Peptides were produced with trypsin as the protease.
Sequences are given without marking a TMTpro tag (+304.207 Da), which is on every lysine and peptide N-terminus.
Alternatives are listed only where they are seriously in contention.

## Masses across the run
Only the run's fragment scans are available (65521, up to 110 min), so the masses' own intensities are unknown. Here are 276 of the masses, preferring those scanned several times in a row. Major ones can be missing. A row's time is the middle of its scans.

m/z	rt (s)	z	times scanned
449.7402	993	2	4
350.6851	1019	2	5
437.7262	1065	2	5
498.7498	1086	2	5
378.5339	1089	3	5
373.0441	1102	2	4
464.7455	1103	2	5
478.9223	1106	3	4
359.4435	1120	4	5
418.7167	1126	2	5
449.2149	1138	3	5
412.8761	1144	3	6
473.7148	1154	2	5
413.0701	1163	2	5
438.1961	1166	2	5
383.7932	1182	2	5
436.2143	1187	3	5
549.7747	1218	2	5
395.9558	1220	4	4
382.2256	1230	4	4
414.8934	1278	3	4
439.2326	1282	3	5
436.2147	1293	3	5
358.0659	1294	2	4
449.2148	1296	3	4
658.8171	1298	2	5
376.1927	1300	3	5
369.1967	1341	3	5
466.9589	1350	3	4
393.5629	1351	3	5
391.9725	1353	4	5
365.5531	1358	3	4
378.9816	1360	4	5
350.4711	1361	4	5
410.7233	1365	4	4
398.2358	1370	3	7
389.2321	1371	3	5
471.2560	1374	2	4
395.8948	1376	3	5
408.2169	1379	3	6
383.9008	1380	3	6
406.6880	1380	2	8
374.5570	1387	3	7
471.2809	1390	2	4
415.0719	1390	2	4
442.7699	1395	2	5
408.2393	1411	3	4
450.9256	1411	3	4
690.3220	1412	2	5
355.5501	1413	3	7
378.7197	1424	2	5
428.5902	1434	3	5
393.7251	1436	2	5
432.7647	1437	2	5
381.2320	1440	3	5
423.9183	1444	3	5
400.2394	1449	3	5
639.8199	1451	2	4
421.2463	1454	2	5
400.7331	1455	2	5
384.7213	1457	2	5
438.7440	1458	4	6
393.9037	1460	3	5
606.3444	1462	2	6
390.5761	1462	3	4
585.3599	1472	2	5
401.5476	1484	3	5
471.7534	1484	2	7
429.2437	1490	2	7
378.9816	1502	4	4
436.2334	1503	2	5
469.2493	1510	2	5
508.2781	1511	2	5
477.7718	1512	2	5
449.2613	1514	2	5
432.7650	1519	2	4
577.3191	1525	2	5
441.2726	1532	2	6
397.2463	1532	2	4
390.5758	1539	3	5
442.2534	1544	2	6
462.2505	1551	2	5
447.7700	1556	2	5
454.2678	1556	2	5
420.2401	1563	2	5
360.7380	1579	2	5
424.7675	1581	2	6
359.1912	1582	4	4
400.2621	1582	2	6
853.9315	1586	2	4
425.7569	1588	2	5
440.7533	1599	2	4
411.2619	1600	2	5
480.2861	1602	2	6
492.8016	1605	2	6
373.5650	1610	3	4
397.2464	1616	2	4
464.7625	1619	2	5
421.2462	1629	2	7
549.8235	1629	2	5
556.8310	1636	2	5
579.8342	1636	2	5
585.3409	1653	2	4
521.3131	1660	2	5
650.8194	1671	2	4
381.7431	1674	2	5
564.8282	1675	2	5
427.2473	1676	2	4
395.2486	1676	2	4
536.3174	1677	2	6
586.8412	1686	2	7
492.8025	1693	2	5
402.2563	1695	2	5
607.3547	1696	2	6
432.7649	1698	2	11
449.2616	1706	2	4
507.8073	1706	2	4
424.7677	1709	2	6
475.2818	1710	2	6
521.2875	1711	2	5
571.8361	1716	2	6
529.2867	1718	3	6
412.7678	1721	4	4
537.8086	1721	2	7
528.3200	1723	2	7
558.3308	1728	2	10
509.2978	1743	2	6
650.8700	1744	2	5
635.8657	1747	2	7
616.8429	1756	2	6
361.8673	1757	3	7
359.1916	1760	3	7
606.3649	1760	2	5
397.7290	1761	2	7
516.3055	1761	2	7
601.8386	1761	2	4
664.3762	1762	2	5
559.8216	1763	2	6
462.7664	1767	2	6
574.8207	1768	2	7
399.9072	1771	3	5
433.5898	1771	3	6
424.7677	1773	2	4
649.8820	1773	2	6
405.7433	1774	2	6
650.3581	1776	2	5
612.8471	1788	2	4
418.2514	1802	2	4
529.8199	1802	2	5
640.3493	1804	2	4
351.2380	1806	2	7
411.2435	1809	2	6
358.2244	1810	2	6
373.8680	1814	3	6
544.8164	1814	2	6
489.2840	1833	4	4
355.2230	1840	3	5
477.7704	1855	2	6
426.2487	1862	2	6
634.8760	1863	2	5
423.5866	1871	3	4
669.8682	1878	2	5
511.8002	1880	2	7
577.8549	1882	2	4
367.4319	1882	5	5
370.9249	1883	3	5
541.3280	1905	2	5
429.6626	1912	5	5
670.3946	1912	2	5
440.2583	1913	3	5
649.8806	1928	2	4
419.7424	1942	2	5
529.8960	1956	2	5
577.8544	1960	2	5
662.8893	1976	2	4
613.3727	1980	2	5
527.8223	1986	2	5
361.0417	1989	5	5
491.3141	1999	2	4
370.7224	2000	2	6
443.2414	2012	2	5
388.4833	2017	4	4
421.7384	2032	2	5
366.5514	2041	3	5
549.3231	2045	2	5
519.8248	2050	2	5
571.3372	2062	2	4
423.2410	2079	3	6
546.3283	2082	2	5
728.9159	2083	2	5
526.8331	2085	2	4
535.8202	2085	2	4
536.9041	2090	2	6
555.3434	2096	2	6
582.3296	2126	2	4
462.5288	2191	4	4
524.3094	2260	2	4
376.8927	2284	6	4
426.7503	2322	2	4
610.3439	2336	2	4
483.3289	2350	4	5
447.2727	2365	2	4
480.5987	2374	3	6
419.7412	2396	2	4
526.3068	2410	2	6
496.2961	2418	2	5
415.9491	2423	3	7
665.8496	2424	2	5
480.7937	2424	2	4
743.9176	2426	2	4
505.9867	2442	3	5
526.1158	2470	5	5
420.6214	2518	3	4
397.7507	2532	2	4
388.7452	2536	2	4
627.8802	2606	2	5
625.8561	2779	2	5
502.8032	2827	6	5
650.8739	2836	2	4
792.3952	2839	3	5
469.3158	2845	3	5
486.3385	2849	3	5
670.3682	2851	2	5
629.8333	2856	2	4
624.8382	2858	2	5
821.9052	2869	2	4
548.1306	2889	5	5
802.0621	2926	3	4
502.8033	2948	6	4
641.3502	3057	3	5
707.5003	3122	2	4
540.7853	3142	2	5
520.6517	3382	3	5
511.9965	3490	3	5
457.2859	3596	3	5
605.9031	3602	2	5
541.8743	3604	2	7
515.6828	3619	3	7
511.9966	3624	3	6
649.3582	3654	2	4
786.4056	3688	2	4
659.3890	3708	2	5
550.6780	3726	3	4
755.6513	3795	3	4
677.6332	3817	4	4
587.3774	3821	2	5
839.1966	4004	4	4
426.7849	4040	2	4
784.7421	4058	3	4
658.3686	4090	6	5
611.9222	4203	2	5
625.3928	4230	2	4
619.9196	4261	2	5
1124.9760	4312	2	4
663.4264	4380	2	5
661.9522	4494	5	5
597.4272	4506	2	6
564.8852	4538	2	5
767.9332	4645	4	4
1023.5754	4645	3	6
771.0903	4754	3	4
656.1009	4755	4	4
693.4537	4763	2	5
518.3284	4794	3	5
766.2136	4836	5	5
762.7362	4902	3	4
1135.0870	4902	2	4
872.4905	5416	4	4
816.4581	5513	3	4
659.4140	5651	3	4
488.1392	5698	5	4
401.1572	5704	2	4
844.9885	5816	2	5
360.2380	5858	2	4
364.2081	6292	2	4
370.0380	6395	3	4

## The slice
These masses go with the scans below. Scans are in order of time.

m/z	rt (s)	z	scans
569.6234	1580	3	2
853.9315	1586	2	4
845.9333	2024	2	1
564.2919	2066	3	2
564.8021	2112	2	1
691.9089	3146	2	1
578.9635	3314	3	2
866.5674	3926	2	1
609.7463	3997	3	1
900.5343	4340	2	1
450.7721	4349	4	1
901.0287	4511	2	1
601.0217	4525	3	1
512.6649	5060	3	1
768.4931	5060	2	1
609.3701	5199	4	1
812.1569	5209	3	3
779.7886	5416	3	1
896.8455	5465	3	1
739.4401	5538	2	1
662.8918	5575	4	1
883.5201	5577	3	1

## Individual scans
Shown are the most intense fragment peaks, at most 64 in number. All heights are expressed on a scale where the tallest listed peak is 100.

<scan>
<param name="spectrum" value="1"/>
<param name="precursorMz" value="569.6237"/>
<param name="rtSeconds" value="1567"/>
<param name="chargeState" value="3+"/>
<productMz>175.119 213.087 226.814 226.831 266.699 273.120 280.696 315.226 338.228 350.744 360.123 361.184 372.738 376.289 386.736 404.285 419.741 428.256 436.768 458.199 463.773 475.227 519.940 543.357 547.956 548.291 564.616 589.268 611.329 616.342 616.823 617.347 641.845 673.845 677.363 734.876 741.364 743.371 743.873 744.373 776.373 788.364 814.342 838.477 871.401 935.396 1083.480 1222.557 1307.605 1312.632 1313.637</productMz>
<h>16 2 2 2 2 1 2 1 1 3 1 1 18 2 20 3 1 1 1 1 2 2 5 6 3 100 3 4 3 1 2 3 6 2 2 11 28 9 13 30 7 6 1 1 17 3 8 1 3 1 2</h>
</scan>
Likeliest peptide: VRPDM[Oxidation]AQNNADR (0.99)
Annotation: 175.119 -> y1; 273.120 -> y2-NH3; 280.696 -> b2++; 361.184 -> y3; 376.289 -> a1; 386.736 -> b4++; 404.285 -> b1; 458.199 -> y4-NH3; 475.227 -> y4; 543.357 -> b2-NH3; 548.291 -> p-CH4SO+++; 589.268 -> y5; 616.823 -> b8++; 673.845 -> b9++; 788.364 -> y7; 871.401 -> y8-CH4SO; 935.396 -> y8; 1083.480 -> y10-CH4SO

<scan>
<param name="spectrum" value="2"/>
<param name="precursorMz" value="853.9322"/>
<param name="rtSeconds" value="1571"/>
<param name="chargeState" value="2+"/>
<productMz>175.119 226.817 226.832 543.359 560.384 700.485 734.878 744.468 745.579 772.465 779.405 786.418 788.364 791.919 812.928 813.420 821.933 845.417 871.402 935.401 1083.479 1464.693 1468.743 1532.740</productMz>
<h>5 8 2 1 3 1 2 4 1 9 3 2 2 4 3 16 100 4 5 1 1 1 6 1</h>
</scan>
Same neutral mass as scan 1, at another charge and at about the same time. The peaks in common include scan 1's y1, y7 and y8.
Likeliest peptide: VRPDM[Oxidation]AQNNADR (0.90)
Annotation: 175.119 -> y1; 543.359 -> b2-NH3; 560.384 -> b2; 744.468 -> a4; 772.465 -> b4; 788.364 -> y7; 821.933 -> p-CH4SO++; 845.417 -> p-NH3++; 871.402 -> y8-CH4SO; 935.401 -> y8; 1083.479 -> y10-CH4SO; 1468.743 -> b11-CH4SO; 1532.740 -> b11

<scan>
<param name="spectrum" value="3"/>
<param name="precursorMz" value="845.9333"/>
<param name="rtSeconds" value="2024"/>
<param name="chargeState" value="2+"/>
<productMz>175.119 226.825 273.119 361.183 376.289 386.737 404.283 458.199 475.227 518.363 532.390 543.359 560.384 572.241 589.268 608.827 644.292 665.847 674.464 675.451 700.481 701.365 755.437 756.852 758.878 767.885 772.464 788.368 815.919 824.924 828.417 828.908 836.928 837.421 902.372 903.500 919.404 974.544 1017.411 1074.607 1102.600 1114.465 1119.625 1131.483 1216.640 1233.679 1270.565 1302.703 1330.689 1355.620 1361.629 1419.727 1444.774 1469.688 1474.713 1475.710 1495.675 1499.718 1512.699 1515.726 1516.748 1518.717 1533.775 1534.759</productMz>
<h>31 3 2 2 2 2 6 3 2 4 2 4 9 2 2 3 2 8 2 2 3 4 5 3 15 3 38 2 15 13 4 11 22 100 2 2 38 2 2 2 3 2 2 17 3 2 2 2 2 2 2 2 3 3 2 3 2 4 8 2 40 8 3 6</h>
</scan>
Relative to scan 1, the neutral mass is about 16.00 Da lighter. Recurring here: scan 1's b1, y1, y3, y4, y5 and y7. Shifted by that mass, divided by the ion's charge: that scan's b8++ to 608.827, b9++ to 665.847, y8 to 919.404.
Likeliest peptide: VRPDMAQNNADR (0.99)
Annotation: 175.119 -> y1; 273.119 -> y2-NH3; 361.183 -> y3; 376.289 -> a1; 404.283 -> b1; 458.199 -> y4-NH3; 475.227 -> y4; 532.390 -> a2; 543.359 -> b2-NH3; 560.384 -> b2; 572.241 -> y5-NH3; 589.268 -> y5; 608.827 -> b8++; 644.292 -> y11++; 665.847 -> b9++; 701.365 -> b10++; 755.437 -> b4-NH3; 758.878 -> b11++; 772.464 -> b4; 788.368 -> y7; 836.928 -> p-H2O++; 837.421 -> p-NH3++; 902.372 -> y8-NH3; 903.500 -> b5; 919.404 -> y8; 974.544 -> b6; 1017.411 -> y9-NH3; 1074.607 -> a7; 1102.600 -> b7; 1114.465 -> y10-NH3; 1131.483 -> y10; 1216.640 -> b8; 1270.565 -> y11-NH3; 1330.689 -> b9; 1499.718 -> b11-NH3; 1516.748 -> b11

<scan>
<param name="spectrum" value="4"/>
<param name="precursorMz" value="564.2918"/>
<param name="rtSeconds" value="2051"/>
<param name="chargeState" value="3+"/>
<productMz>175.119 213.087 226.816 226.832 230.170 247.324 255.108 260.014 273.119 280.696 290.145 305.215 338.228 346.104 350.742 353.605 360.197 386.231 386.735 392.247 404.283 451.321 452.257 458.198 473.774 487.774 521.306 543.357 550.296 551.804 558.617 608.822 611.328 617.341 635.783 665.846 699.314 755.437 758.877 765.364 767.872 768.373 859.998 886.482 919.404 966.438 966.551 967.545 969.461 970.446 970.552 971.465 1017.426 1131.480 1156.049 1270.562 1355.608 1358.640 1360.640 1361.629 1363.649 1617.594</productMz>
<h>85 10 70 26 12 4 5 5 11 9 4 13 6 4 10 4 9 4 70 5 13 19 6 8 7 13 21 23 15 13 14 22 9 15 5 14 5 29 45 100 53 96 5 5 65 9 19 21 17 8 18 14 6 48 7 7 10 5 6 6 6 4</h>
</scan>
Same neutral mass as scan 3, at another charge and at about the same time. Shared peaks include that scan's b1, b8++, b9++, b11++, y1, y8 and y10.
Likeliest peptide: VRPDMAQNNADR (0.99)
Annotation: 175.119 -> y1; 213.087 -> internal PD; 273.119 -> y2-NH3; 280.696 -> b2++; 290.145 -> y2; 305.215 -> tag ion; 386.735 -> b4++; 404.283 -> b1; 452.257 -> b5++; 458.198 -> y4-NH3; 487.774 -> b6++; 543.357 -> b2-NH3; 551.804 -> b7++; 558.617 -> p-NH3+++; 608.822 -> b8++; 635.783 -> y11-NH3++; 665.846 -> b9++; 699.314 -> y6-H2O; 755.437 -> b4-NH3; 758.877 -> b11++; 886.482 -> b5-NH3; 919.404 -> y8; 1131.480 -> y10; 1270.562 -> y11-NH3

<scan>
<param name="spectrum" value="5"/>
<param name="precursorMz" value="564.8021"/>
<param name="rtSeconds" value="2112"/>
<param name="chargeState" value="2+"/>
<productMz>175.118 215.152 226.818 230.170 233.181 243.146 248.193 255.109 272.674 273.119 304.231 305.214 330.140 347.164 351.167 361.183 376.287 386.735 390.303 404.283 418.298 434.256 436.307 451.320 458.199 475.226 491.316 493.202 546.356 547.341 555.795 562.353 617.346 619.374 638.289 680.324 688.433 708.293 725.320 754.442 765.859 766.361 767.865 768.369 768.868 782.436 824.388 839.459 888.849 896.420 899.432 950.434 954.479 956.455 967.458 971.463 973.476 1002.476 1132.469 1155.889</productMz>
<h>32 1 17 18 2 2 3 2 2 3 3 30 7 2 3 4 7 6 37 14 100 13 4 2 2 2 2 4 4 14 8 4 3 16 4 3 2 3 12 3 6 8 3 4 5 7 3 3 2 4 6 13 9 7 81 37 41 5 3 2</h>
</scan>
Likeliest peptide: VSAGYGDR (0.99)
Annotation: 175.118 -> y1; 273.119 -> y2-NH3; 305.214 -> tag ion; 330.140 -> y3-NH3; 347.164 -> y3; 376.287 -> a1; 404.283 -> b1; 491.316 -> b2; 493.202 -> y4-NH3; 555.795 -> p-H2O++; 562.353 -> b3; 619.374 -> b4; 638.289 -> y6; 708.293 -> y7-NH3; 725.320 -> y7; 754.442 -> a5; 782.436 -> b5; 839.459 -> b6; 954.479 -> b7

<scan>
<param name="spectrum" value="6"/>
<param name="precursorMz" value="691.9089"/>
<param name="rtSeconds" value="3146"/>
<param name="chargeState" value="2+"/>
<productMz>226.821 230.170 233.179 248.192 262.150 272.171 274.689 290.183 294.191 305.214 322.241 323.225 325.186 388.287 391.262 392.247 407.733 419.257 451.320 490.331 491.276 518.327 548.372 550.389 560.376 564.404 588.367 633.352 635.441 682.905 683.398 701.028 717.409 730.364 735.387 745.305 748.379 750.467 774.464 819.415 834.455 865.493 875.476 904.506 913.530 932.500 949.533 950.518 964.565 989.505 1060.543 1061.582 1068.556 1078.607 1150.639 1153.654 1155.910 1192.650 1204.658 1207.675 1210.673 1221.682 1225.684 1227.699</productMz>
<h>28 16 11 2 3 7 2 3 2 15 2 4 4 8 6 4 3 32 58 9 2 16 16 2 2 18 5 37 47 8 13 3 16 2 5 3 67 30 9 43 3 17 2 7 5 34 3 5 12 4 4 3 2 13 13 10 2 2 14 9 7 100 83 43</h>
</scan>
Likeliest peptide: NVDDALK (0.99)
Annotation: 305.214 -> tag ion; 391.262 -> a1; 419.257 -> b1; 451.320 -> y1; 490.331 -> a2; 518.327 -> b2; 564.404 -> y2; 633.352 -> b3; 635.441 -> y3; 682.905 -> p-H2O++; 683.398 -> p-NH3++; 730.364 -> b4-H2O; 748.379 -> b4; 750.467 -> y4; 819.415 -> b5; 865.493 -> y5; 904.506 -> a6; 932.500 -> b6; 964.565 -> y6

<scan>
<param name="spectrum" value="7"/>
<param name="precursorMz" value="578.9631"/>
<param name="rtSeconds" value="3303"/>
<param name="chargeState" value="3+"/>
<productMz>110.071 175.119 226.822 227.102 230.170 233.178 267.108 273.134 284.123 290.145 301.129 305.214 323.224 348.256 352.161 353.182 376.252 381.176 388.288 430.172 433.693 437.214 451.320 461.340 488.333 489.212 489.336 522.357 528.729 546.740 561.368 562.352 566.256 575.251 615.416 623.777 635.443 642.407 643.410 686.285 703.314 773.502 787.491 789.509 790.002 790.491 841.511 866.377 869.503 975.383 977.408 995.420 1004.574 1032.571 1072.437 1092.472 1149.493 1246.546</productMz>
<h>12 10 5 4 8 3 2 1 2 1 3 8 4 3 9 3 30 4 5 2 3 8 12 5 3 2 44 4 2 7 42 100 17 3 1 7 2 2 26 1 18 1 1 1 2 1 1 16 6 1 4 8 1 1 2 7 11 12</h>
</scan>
Likeliest peptide: ALPGPEYHEFDR (0.99)
Annotation: 110.071 -> imm(H); 175.119 -> y1; 227.102 -> internal PE; 267.108 -> internal HE; 273.134 -> internal YH-CO; 284.123 -> internal GPE; 290.145 -> y2; 301.129 -> internal YH; 305.214 -> tag ion; 348.256 -> a1; 352.161 -> y5++; 376.252 -> b1; 381.176 -> internal PGPE; 430.172 -> internal EYH; 433.693 -> y6++; 437.214 -> y3; 461.340 -> a2; 489.212 -> y7-H2O++; 489.336 -> b2; 546.740 -> y8++; 566.256 -> y4; 575.251 -> y9++; 615.416 -> a4; 623.777 -> y10++; 643.410 -> b4; 686.285 -> y5-NH3; 703.314 -> y5; 841.511 -> a6; 866.377 -> y6; 869.503 -> b6; 977.408 -> y7-H2O; 995.420 -> y7; 1004.574 -> a7; 1032.571 -> b7; 1092.472 -> y8; 1149.493 -> y9; 1246.546 -> y10

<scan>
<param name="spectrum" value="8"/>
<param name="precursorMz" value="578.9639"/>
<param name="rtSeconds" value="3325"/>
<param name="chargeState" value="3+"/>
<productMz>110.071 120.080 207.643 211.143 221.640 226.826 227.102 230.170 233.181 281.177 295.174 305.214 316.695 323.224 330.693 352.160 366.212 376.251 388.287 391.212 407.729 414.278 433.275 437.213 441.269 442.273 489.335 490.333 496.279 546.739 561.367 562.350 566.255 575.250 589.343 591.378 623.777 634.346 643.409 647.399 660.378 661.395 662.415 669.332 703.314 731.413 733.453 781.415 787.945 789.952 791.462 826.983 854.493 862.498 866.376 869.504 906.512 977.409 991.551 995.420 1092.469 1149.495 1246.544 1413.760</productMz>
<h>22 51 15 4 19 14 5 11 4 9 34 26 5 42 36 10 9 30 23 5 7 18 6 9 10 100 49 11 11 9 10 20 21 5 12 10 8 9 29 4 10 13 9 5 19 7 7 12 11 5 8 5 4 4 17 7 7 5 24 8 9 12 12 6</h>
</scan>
Same precursor as scan 7 and at about the same time. Shared peaks include scan 7's y6, y7, y8, y8++, y9, y9++, y10 and y10++.
Likeliest peptide: ALPGPEYHEFDR (0.99)
Annotation: 110.071 -> imm(H); 120.080 -> imm(F); 305.214 -> tag ion; 352.160 -> y5++; 376.251 -> b1; 437.213 -> y3; 489.335 -> b2; 546.739 -> y8++; 566.255 -> y4; 575.250 -> y9++; 623.777 -> y10++; 643.409 -> b4; 703.314 -> y5; 866.376 -> y6; 869.504 -> b6; 977.409 -> y7-H2O; 995.420 -> y7; 1092.469 -> y8; 1149.495 -> y9; 1246.544 -> y10

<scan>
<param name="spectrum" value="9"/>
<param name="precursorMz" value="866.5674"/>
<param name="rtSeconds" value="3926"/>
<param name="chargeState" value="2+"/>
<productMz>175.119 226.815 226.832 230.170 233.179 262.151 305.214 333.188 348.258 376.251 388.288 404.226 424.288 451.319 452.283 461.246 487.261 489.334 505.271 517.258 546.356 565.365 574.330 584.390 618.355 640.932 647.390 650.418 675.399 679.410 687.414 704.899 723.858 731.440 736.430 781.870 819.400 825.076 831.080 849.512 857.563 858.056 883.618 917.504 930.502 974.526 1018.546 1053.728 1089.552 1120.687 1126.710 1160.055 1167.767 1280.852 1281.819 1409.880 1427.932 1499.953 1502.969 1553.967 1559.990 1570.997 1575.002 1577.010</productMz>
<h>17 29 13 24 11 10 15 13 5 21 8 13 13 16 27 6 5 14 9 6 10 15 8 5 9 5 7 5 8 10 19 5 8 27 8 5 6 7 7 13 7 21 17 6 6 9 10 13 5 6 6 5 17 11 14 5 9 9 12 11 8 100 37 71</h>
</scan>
Likeliest peptide: FINGLKK (0.99)
Annotation: 305.214 -> tag ion; 424.288 -> a1; 451.319 -> y1; 452.283 -> b1; 565.365 -> b2; 584.390 -> y5++; 640.932 -> y6++; 679.410 -> b3; 736.430 -> b4; 849.512 -> b5; 857.563 -> p-H2O++; 858.056 -> p-NH3++; 883.618 -> y2; 1053.728 -> y4; 1167.767 -> y5; 1280.852 -> y6; 1281.819 -> b6

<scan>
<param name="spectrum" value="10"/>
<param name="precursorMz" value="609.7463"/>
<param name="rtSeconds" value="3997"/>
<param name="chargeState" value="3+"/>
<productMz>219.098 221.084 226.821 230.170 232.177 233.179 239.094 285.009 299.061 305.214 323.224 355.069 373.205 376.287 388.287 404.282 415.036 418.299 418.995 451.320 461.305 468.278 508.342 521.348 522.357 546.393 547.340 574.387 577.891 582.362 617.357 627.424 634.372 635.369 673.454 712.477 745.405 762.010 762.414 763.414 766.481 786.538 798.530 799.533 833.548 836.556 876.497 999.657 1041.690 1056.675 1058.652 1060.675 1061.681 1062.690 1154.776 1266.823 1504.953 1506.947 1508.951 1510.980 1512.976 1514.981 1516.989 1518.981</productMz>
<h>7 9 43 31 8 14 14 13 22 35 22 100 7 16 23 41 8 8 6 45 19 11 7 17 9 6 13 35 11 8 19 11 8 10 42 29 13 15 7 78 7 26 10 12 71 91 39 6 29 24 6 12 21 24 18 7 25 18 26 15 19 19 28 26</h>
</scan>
Likeliest peptide: VGLVIGTKK (0.99)
Annotation: 305.214 -> tag ion; 376.287 -> a1; 404.282 -> b1; 451.320 -> y1; 461.305 -> b2; 521.348 -> y4++; 546.393 -> a3; 574.387 -> b3; 577.891 -> y5++; 627.424 -> y6++; 673.454 -> b4; 712.477 -> y8++; 786.538 -> b5; 1041.690 -> y4; 1154.776 -> y5

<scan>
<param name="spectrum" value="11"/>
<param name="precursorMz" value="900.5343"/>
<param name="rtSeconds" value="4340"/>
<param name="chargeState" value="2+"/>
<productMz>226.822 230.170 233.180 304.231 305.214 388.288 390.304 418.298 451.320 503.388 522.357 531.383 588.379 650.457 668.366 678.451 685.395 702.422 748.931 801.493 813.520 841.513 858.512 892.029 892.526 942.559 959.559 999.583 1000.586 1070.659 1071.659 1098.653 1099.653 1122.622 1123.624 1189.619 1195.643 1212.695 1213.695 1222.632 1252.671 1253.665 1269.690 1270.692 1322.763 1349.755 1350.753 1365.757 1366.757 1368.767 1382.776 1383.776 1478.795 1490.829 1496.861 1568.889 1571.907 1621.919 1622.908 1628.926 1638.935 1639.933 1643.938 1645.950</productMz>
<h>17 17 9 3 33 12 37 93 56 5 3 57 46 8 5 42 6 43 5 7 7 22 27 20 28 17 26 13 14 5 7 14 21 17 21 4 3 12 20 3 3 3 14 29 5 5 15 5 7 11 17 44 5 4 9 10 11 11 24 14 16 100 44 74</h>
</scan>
Likeliest peptide: ILFYTGVNHK (0.99)
Annotation: 305.214 -> tag ion; 390.304 -> a1; 418.298 -> b1; 451.320 -> y1; 503.388 -> a2; 531.383 -> b2; 588.379 -> y2; 650.457 -> a3; 678.451 -> b3; 685.395 -> y3-NH3; 702.422 -> y3; 801.493 -> y4; 813.520 -> a4; 841.513 -> b4; 858.512 -> y5; 892.029 -> p-NH3++; 892.526 -> p-NH3++ M+1; 942.559 -> b5; 959.559 -> y6; 999.583 -> b6; 1000.586 -> b6 M+1; 1070.659 -> a7; 1098.653 -> b7; 1122.622 -> y7; 1123.624 -> y7 M+1; 1212.695 -> b8; 1252.671 -> y8-NH3; 1253.665 -> y8-NH3 M+1; 1269.690 -> y8; 1349.755 -> b9; 1365.757 -> y9-NH3; 1366.757 -> y9-NH3 M+1; 1382.776 -> y9

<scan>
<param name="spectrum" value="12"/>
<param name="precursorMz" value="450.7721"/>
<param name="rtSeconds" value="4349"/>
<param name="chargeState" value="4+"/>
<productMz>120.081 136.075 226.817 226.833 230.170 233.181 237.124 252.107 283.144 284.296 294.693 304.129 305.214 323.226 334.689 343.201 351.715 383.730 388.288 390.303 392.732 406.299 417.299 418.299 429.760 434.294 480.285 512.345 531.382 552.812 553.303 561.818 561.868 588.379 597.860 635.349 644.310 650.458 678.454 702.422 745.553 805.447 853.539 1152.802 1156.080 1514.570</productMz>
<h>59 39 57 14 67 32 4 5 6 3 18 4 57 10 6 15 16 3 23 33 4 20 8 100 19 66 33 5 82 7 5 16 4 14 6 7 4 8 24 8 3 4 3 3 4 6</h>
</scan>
Same neutral mass as scan 11, in a different charge state and at about the same time. Shared peaks include that scan's b1, b2, b3, y2 and y3.
Likeliest peptide: ILFYTGVNHK (0.99)
Annotation: 120.081 -> imm(F); 136.075 -> imm(Y); 252.107 -> internal NH; 294.693 -> y2++; 305.214 -> tag ion; 343.201 -> y3-NH3++; 351.715 -> y3++; 390.303 -> a1; 392.732 -> y4-NH3++; 418.299 -> b1; 429.760 -> y5++; 434.294 -> y1-NH3; 480.285 -> y6++; 531.382 -> b2; 552.812 -> y7-H2O++; 553.303 -> y7-NH3++; 561.818 -> y7++; 588.379 -> y2; 635.349 -> y8++; 650.458 -> a3; 678.454 -> b3; 702.422 -> y3

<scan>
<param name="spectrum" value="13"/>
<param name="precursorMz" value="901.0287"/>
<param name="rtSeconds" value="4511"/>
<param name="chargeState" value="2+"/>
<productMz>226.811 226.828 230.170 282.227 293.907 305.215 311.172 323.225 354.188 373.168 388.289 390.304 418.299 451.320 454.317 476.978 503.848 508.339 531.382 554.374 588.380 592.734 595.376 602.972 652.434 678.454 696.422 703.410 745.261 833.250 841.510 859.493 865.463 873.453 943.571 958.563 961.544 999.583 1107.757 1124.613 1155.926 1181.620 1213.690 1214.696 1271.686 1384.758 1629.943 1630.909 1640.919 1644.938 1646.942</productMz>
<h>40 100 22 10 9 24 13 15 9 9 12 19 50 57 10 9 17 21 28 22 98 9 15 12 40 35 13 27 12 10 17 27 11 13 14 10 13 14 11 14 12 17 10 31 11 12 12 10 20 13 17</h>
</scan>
Compared with scan 12, the neutral mass is about 0.98 Da heavier. Recurring here: scan 12's b1, b2, b3 and y2. Shifted by that mass: that scan's y3 to 703.410.
Likeliest peptide: ILFYTGVN[Deamidated]HK (0.99)
Annotation: 305.215 -> tag ion; 390.304 -> a1; 418.299 -> b1; 451.320 -> y1; 531.382 -> b2; 588.380 -> y2; 678.454 -> b3; 703.410 -> y3; 841.510 -> b4; 859.493 -> y5; 999.583 -> b6; 1213.690 -> b8

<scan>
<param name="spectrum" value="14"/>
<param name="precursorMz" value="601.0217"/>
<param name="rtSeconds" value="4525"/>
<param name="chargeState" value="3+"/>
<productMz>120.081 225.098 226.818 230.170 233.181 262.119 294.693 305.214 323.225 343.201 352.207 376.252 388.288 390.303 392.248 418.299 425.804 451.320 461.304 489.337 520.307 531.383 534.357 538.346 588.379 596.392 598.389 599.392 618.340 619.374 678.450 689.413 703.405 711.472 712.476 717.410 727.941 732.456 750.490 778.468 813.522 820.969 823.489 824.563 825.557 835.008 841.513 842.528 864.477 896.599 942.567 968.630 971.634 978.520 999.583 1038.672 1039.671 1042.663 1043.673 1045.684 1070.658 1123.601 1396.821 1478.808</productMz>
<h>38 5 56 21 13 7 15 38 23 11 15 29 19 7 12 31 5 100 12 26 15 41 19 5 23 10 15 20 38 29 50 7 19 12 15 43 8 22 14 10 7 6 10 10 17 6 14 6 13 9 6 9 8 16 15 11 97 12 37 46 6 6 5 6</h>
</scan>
Same neutral mass as scan 13, at another charge and at about the same time. Shared peaks include that scan's b1, b2, b3, b4, b6, y1, y2 and y3.
Likeliest peptide: ILFYTGVN[Deamidated]HK (0.99)
Annotation: 120.081 -> imm(F); 294.693 -> y2++; 305.214 -> tag ion; 352.207 -> y3++; 390.303 -> a1; 418.299 -> b1; 451.320 -> y1; 531.383 -> b2; 588.379 -> y2; 678.450 -> b3; 703.405 -> y3; 813.522 -> a4; 841.513 -> b4; 942.567 -> b5; 999.583 -> b6; 1123.601 -> y7

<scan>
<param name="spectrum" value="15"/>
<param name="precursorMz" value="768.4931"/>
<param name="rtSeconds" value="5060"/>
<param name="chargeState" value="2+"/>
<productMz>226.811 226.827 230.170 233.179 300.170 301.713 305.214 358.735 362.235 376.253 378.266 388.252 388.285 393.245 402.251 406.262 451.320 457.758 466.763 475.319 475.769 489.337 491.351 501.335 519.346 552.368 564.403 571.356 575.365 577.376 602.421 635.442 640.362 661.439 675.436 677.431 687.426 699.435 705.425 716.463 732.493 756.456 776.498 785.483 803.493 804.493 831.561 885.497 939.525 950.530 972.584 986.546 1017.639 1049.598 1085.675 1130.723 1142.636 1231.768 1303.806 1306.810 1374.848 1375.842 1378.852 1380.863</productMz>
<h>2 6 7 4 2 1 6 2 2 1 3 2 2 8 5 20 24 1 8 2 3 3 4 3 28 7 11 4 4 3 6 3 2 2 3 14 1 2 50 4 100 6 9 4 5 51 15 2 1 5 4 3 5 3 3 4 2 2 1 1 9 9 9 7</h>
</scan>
Likeliest peptide: TLWVPALK (0.99)
Annotation: 300.170 -> internal LW; 305.214 -> tag ion; 378.266 -> a1; 406.262 -> b1; 451.320 -> y1; 491.351 -> a2; 501.335 -> b2-H2O; 519.346 -> b2; 564.403 -> y2; 635.442 -> y3; 677.431 -> a3; 705.425 -> b3; 732.493 -> y4; 776.498 -> a4; 804.493 -> b4; 831.561 -> y5; 972.584 -> b6; 1017.639 -> y6; 1085.675 -> b7; 1130.723 -> y7
Further peaks fit a co-eluting peptide: ALLNSM[Oxidation]VIGVTEGFTK [z=3] - 489.337 -> b2; 552.368 -> y2; 602.421 -> b3; 699.435 -> y3; 716.463 -> b4; 756.456 -> y4; 803.493 -> b5; 885.497 -> y5; 950.530 -> b6; 986.546 -> y6; 1049.598 -> b7; 1142.636 -> y8

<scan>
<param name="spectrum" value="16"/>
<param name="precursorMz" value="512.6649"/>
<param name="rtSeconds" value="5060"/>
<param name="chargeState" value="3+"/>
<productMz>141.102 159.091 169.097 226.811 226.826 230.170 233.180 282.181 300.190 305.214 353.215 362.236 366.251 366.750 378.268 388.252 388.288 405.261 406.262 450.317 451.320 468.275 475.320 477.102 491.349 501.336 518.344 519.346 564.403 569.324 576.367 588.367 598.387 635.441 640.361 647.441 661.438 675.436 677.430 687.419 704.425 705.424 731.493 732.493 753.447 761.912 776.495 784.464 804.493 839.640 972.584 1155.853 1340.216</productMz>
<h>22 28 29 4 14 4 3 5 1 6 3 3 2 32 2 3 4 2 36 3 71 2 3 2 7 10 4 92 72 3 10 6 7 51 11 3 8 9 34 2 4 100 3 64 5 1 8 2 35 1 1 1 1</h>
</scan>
Same neutral mass as scan 15, at another charge and at about the same time. Shared peaks include scan 15's b2, b3, b4, b6, y1, y2, y3 and y4.
Likeliest peptide: TLWVPALK (0.99)
Annotation: 141.102 -> internal PA-CO; 159.091 -> imm(W); 169.097 -> internal PA; 282.181 -> internal PAL; 305.214 -> tag ion; 366.750 -> y4++; 378.268 -> a1; 406.262 -> b1; 451.320 -> y1; 491.349 -> a2; 501.336 -> b2-H2O; 519.346 -> b2; 564.403 -> y2; 635.441 -> y3; 677.430 -> a3; 687.419 -> b3-H2O; 705.424 -> b3; 732.493 -> y4; 776.495 -> a4; 804.493 -> b4; 972.584 -> b6

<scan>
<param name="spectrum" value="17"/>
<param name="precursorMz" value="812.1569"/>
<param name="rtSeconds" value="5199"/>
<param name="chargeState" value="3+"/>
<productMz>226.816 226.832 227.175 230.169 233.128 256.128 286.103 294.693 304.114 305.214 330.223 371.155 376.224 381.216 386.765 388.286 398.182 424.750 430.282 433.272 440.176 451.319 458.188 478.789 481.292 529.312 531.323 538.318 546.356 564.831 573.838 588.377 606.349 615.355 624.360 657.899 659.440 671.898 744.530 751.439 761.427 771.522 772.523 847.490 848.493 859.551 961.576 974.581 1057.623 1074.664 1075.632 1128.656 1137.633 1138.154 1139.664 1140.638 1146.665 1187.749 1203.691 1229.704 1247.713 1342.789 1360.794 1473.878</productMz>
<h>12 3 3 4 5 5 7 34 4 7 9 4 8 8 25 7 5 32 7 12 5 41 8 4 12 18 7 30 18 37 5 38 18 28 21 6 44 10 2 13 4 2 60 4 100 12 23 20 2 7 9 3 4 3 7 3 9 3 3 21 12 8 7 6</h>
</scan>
Likeliest peptide: QLLISDTATLILPYHK (0.60); QLLISDTATIILPYHK (0.35)
These differ only by I and L, which have the same mass.
Annotation under the best match: 227.175 -> internal LL; 286.103 -> internal SDT-H2O; 294.693 -> y2++; 304.114 -> internal SDT; 305.214 -> tag ion; 376.224 -> y3++; 398.182 -> internal PYH; 424.750 -> y4++; 433.272 -> b1; 451.319 -> y1; 481.292 -> y5++; 546.356 -> b2; 588.377 -> y2; 659.440 -> b3; 671.898 -> y9-NH3++; 744.530 -> a4; 751.439 -> y3; 772.523 -> b4; 848.493 -> y4; 859.551 -> b5; 961.576 -> y5; 974.581 -> b6; 1057.623 -> b7-H2O; 1074.664 -> y6; 1075.632 -> b7; 1128.656 -> b8-H2O; 1146.665 -> b8; 1187.749 -> y7; 1229.704 -> b9-H2O; 1247.713 -> b9; 1342.789 -> b10-H2O; 1360.794 -> b10; 1473.878 -> b11

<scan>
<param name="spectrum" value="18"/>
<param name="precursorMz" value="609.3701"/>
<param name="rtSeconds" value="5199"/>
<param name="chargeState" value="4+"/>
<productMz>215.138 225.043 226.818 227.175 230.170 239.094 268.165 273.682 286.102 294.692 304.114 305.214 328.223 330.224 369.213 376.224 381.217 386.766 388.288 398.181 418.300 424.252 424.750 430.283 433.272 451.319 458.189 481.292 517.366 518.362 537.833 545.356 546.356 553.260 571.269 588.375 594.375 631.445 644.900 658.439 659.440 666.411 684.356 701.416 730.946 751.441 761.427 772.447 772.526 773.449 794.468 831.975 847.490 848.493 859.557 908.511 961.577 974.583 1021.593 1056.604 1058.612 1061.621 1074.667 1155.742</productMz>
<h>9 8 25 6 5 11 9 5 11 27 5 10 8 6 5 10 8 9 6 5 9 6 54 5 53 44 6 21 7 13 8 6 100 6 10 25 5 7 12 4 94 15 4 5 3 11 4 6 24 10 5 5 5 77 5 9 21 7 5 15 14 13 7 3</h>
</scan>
Likeliest peptide: QLLISDTATLILPYHK (0.60); QLLISDTATIILPYHK (0.35)
These differ only by I and L, which have the same mass.
Annotation under the best match: 215.138 -> internal TL; 227.175 -> internal LL; 286.102 -> internal SDT-H2O; 294.692 -> y2++; 304.114 -> internal SDT; 305.214 -> tag ion; 328.223 -> internal TLI; 376.224 -> y3++; 398.181 -> internal PYH; 424.750 -> y4++; 433.272 -> b1; 451.319 -> y1; 481.292 -> y5++; 518.362 -> a2; 537.833 -> y6++; 546.356 -> b2; 588.375 -> y2; 594.375 -> y7++; 631.445 -> a3; 644.900 -> y8++; 659.440 -> b3; 730.946 -> y10++; 751.441 -> y3; 772.526 -> b4; 831.975 -> y12++; 848.493 -> y4; 859.557 -> b5; 961.577 -> y5; 974.583 -> b6; 1058.612 -> b7-NH3; 1074.667 -> y6

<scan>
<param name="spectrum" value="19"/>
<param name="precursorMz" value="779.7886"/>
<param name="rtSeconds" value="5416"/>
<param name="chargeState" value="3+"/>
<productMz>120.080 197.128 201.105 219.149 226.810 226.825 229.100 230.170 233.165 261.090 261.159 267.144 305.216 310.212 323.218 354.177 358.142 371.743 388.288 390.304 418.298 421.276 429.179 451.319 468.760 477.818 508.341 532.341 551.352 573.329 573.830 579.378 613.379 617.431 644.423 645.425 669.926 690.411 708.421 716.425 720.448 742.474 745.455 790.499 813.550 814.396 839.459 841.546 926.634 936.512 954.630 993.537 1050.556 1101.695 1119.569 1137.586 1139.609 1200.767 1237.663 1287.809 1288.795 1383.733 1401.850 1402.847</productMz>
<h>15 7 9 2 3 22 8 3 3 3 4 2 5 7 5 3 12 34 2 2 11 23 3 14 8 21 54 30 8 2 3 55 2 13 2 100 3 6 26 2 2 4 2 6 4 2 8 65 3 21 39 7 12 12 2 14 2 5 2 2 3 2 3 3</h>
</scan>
Likeliest peptide: LNIPVIFVSGGPMEAGK (0.99)
Annotation: 120.080 -> imm(F); 197.128 -> internal PV; 201.105 -> internal PM-CO; 229.100 -> internal PM; 233.165 -> internal IF-CO; 261.090 -> internal ME; 261.159 -> internal IF; 305.216 -> tag ion; 310.212 -> internal IPV; 358.142 -> internal PME; 390.304 -> a1; 418.298 -> b1; 429.179 -> internal PMEA; 451.319 -> y1; 468.760 -> y6++; 508.341 -> y2; 532.341 -> b2; 579.378 -> y3; 617.431 -> a3; 645.425 -> b3; 690.411 -> y4-H2O; 708.421 -> y4; 742.474 -> b4; 813.550 -> a5; 839.459 -> y5; 841.546 -> b5; 926.634 -> a6; 936.512 -> y6; 954.630 -> b6; 993.537 -> y7; 1050.556 -> y8; 1101.695 -> b7; 1119.569 -> y9-H2O; 1137.586 -> y9; 1200.767 -> b8; 1287.809 -> b9; 1383.733 -> y11; 1401.850 -> b11; 1402.847 -> b11 M+1

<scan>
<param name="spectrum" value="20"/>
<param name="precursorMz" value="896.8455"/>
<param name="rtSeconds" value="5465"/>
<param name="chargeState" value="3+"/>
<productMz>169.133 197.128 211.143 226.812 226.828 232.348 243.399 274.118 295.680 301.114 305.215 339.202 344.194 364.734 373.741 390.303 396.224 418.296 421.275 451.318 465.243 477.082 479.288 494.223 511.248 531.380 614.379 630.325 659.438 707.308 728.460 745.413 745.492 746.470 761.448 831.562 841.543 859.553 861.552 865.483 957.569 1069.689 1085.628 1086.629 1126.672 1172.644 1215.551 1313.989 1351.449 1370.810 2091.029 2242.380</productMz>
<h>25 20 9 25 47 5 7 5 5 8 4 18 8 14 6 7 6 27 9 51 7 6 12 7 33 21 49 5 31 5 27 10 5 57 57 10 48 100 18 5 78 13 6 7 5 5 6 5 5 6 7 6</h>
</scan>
Likeliest peptide: LLQSLPLQGDFSGAPVFYK (0.99)
Annotation: 169.133 -> internal PV-CO; 197.128 -> internal PV; 211.143 -> internal LP; 301.114 -> internal QGD; 305.215 -> tag ion; 339.202 -> internal PLQ; 344.194 -> internal PVF; 390.303 -> a1; 396.224 -> internal PLQG; 418.296 -> b1; 451.318 -> y1; 479.288 -> y5++; 511.248 -> internal PLQGD; 531.380 -> b2; 614.379 -> y2; 659.438 -> b3; 728.460 -> b4-H2O; 746.470 -> b4; 761.448 -> y3; 831.562 -> a5; 841.543 -> b5-H2O; 859.553 -> b5; 957.569 -> y5; 1069.689 -> b7; 1085.628 -> y7; 1086.629 -> y7 M+1

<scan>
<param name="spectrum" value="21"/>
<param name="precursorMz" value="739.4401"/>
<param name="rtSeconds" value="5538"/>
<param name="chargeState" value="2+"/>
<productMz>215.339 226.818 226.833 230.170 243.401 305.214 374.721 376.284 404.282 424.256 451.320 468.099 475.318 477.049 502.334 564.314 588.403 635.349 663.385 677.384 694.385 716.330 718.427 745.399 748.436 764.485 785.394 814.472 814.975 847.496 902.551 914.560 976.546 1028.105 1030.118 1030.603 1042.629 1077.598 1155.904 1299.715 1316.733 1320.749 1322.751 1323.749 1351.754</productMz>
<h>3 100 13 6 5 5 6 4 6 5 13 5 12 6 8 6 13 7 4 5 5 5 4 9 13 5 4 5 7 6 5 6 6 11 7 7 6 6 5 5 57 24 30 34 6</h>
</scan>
Likeliest peptide: MQALVETLLR (0.90)
Annotation: 305.214 -> tag ion; 502.334 -> y4; 564.314 -> b2; 635.349 -> b3; 748.436 -> b4; 847.496 -> b5; 914.560 -> y8; 976.546 -> b6; 1042.629 -> y9; 1077.598 -> b7

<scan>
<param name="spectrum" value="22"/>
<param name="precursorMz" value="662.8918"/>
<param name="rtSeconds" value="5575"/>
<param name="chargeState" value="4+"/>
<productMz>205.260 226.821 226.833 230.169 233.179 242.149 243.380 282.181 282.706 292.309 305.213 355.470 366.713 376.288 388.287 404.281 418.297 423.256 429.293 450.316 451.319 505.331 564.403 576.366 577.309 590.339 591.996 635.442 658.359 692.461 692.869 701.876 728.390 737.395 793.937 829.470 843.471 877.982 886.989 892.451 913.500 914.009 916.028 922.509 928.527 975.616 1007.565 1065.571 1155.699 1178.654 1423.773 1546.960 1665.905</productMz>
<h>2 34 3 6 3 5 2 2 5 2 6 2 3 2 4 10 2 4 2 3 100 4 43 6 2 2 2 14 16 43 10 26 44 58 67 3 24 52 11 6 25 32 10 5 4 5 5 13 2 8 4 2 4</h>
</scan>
Likeliest peptide: VTASSLSDLHSAIVSAIGALK (0.99)
Annotation: 242.149 -> internal AIG; 282.706 -> y2++; 305.213 -> tag ion; 376.288 -> a1; 404.281 -> b1; 451.319 -> y1; 505.331 -> b2; 564.403 -> y2; 576.366 -> b3; 635.442 -> y3; 658.359 -> b10++; 692.461 -> y4; 692.869 -> b11-H2O++; 701.876 -> b11++; 728.390 -> b12-H2O++; 737.395 -> b12++; 793.937 -> b13++; 843.471 -> b14++; 877.982 -> b15-H2O++; 886.989 -> b15++; 913.500 -> b16-H2O++; 914.009 -> b16-H2O++ M+1; 922.509 -> b16++; 1007.565 -> b18++; 1065.571 -> b8; 1178.654 -> b9

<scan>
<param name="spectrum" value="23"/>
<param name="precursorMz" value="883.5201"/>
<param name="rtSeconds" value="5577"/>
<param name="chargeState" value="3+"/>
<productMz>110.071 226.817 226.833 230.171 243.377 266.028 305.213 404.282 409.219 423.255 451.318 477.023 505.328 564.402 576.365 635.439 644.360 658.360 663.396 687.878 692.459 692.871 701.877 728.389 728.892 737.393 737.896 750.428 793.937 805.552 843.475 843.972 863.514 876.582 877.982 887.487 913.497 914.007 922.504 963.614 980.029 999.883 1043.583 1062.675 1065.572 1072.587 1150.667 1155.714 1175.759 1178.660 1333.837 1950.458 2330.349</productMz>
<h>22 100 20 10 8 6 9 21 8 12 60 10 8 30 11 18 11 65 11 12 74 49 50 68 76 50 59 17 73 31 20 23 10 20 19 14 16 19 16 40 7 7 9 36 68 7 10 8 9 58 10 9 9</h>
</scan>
Same neutral mass as scan 22, at another charge and at about the same time. Recurring here: scan 22's b12++, b13++, b14++, b16++, y1, y2, y3 and y4.
Likeliest peptide: VTASSLSDLHSAIVSAIGALK (0.99)
Annotation: 110.071 -> imm(H); 305.213 -> tag ion; 404.282 -> b1; 409.219 -> internal LHSA; 451.318 -> y1; 505.328 -> b2; 564.402 -> y2; 576.365 -> b3; 635.439 -> y3; 658.360 -> b10++; 663.396 -> b4; 692.459 -> y4; 692.871 -> b11-H2O++; 701.877 -> b11++; 728.389 -> b12-H2O++; 728.892 -> b12-H2O++ M+1; 737.393 -> b12++; 737.896 -> b12++ M+1; 750.428 -> b5; 793.937 -> b13++; 843.475 -> b14++; 843.972 -> b14++ M+1; 863.514 -> b6; 876.582 -> y6; 877.982 -> b15-H2O++; 913.497 -> b16-H2O++; 914.007 -> b16-H2O++ M+1; 922.504 -> b16++; 963.614 -> y7; 1062.675 -> y8; 1065.572 -> b8; 1150.667 -> a9; 1175.759 -> y9; 1178.660 -> b9; 1333.837 -> y11

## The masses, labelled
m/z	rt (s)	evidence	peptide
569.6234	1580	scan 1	VRPDM[Oxidation]AQNNADR
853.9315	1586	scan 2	VRPDM[Oxidation]AQNNADR
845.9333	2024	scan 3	VRPDMAQNNADR
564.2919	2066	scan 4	VRPDMAQNNADR
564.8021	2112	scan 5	VSAGYGDR
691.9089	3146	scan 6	NVDDALK
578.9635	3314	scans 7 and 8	ALPGPEYHEFDR
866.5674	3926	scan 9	FINGLKK
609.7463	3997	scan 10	VGLVIGTKK
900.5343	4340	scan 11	ILFYTGVNHK
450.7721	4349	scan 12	ILFYTGVNHK
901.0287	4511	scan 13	ILFYTGVN[Deamidated]HK
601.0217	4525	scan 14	ILFYTGVN[Deamidated]HK
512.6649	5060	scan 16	TLWVPALK
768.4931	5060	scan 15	TLWVPALK
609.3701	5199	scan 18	QLLISDTATLILPYHK (I or L uncertain)
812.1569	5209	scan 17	QLLISDTATLILPYHK (I or L uncertain)
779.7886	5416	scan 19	LNIPVIFVSGGPMEAGK
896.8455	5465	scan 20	LLQSLPLQGDFSGAPVFYK
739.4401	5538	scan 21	MQALVETLLR
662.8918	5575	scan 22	VTASSLSDLHSAIVSAIGALK
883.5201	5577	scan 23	VTASSLSDLHSAIVSAIGALK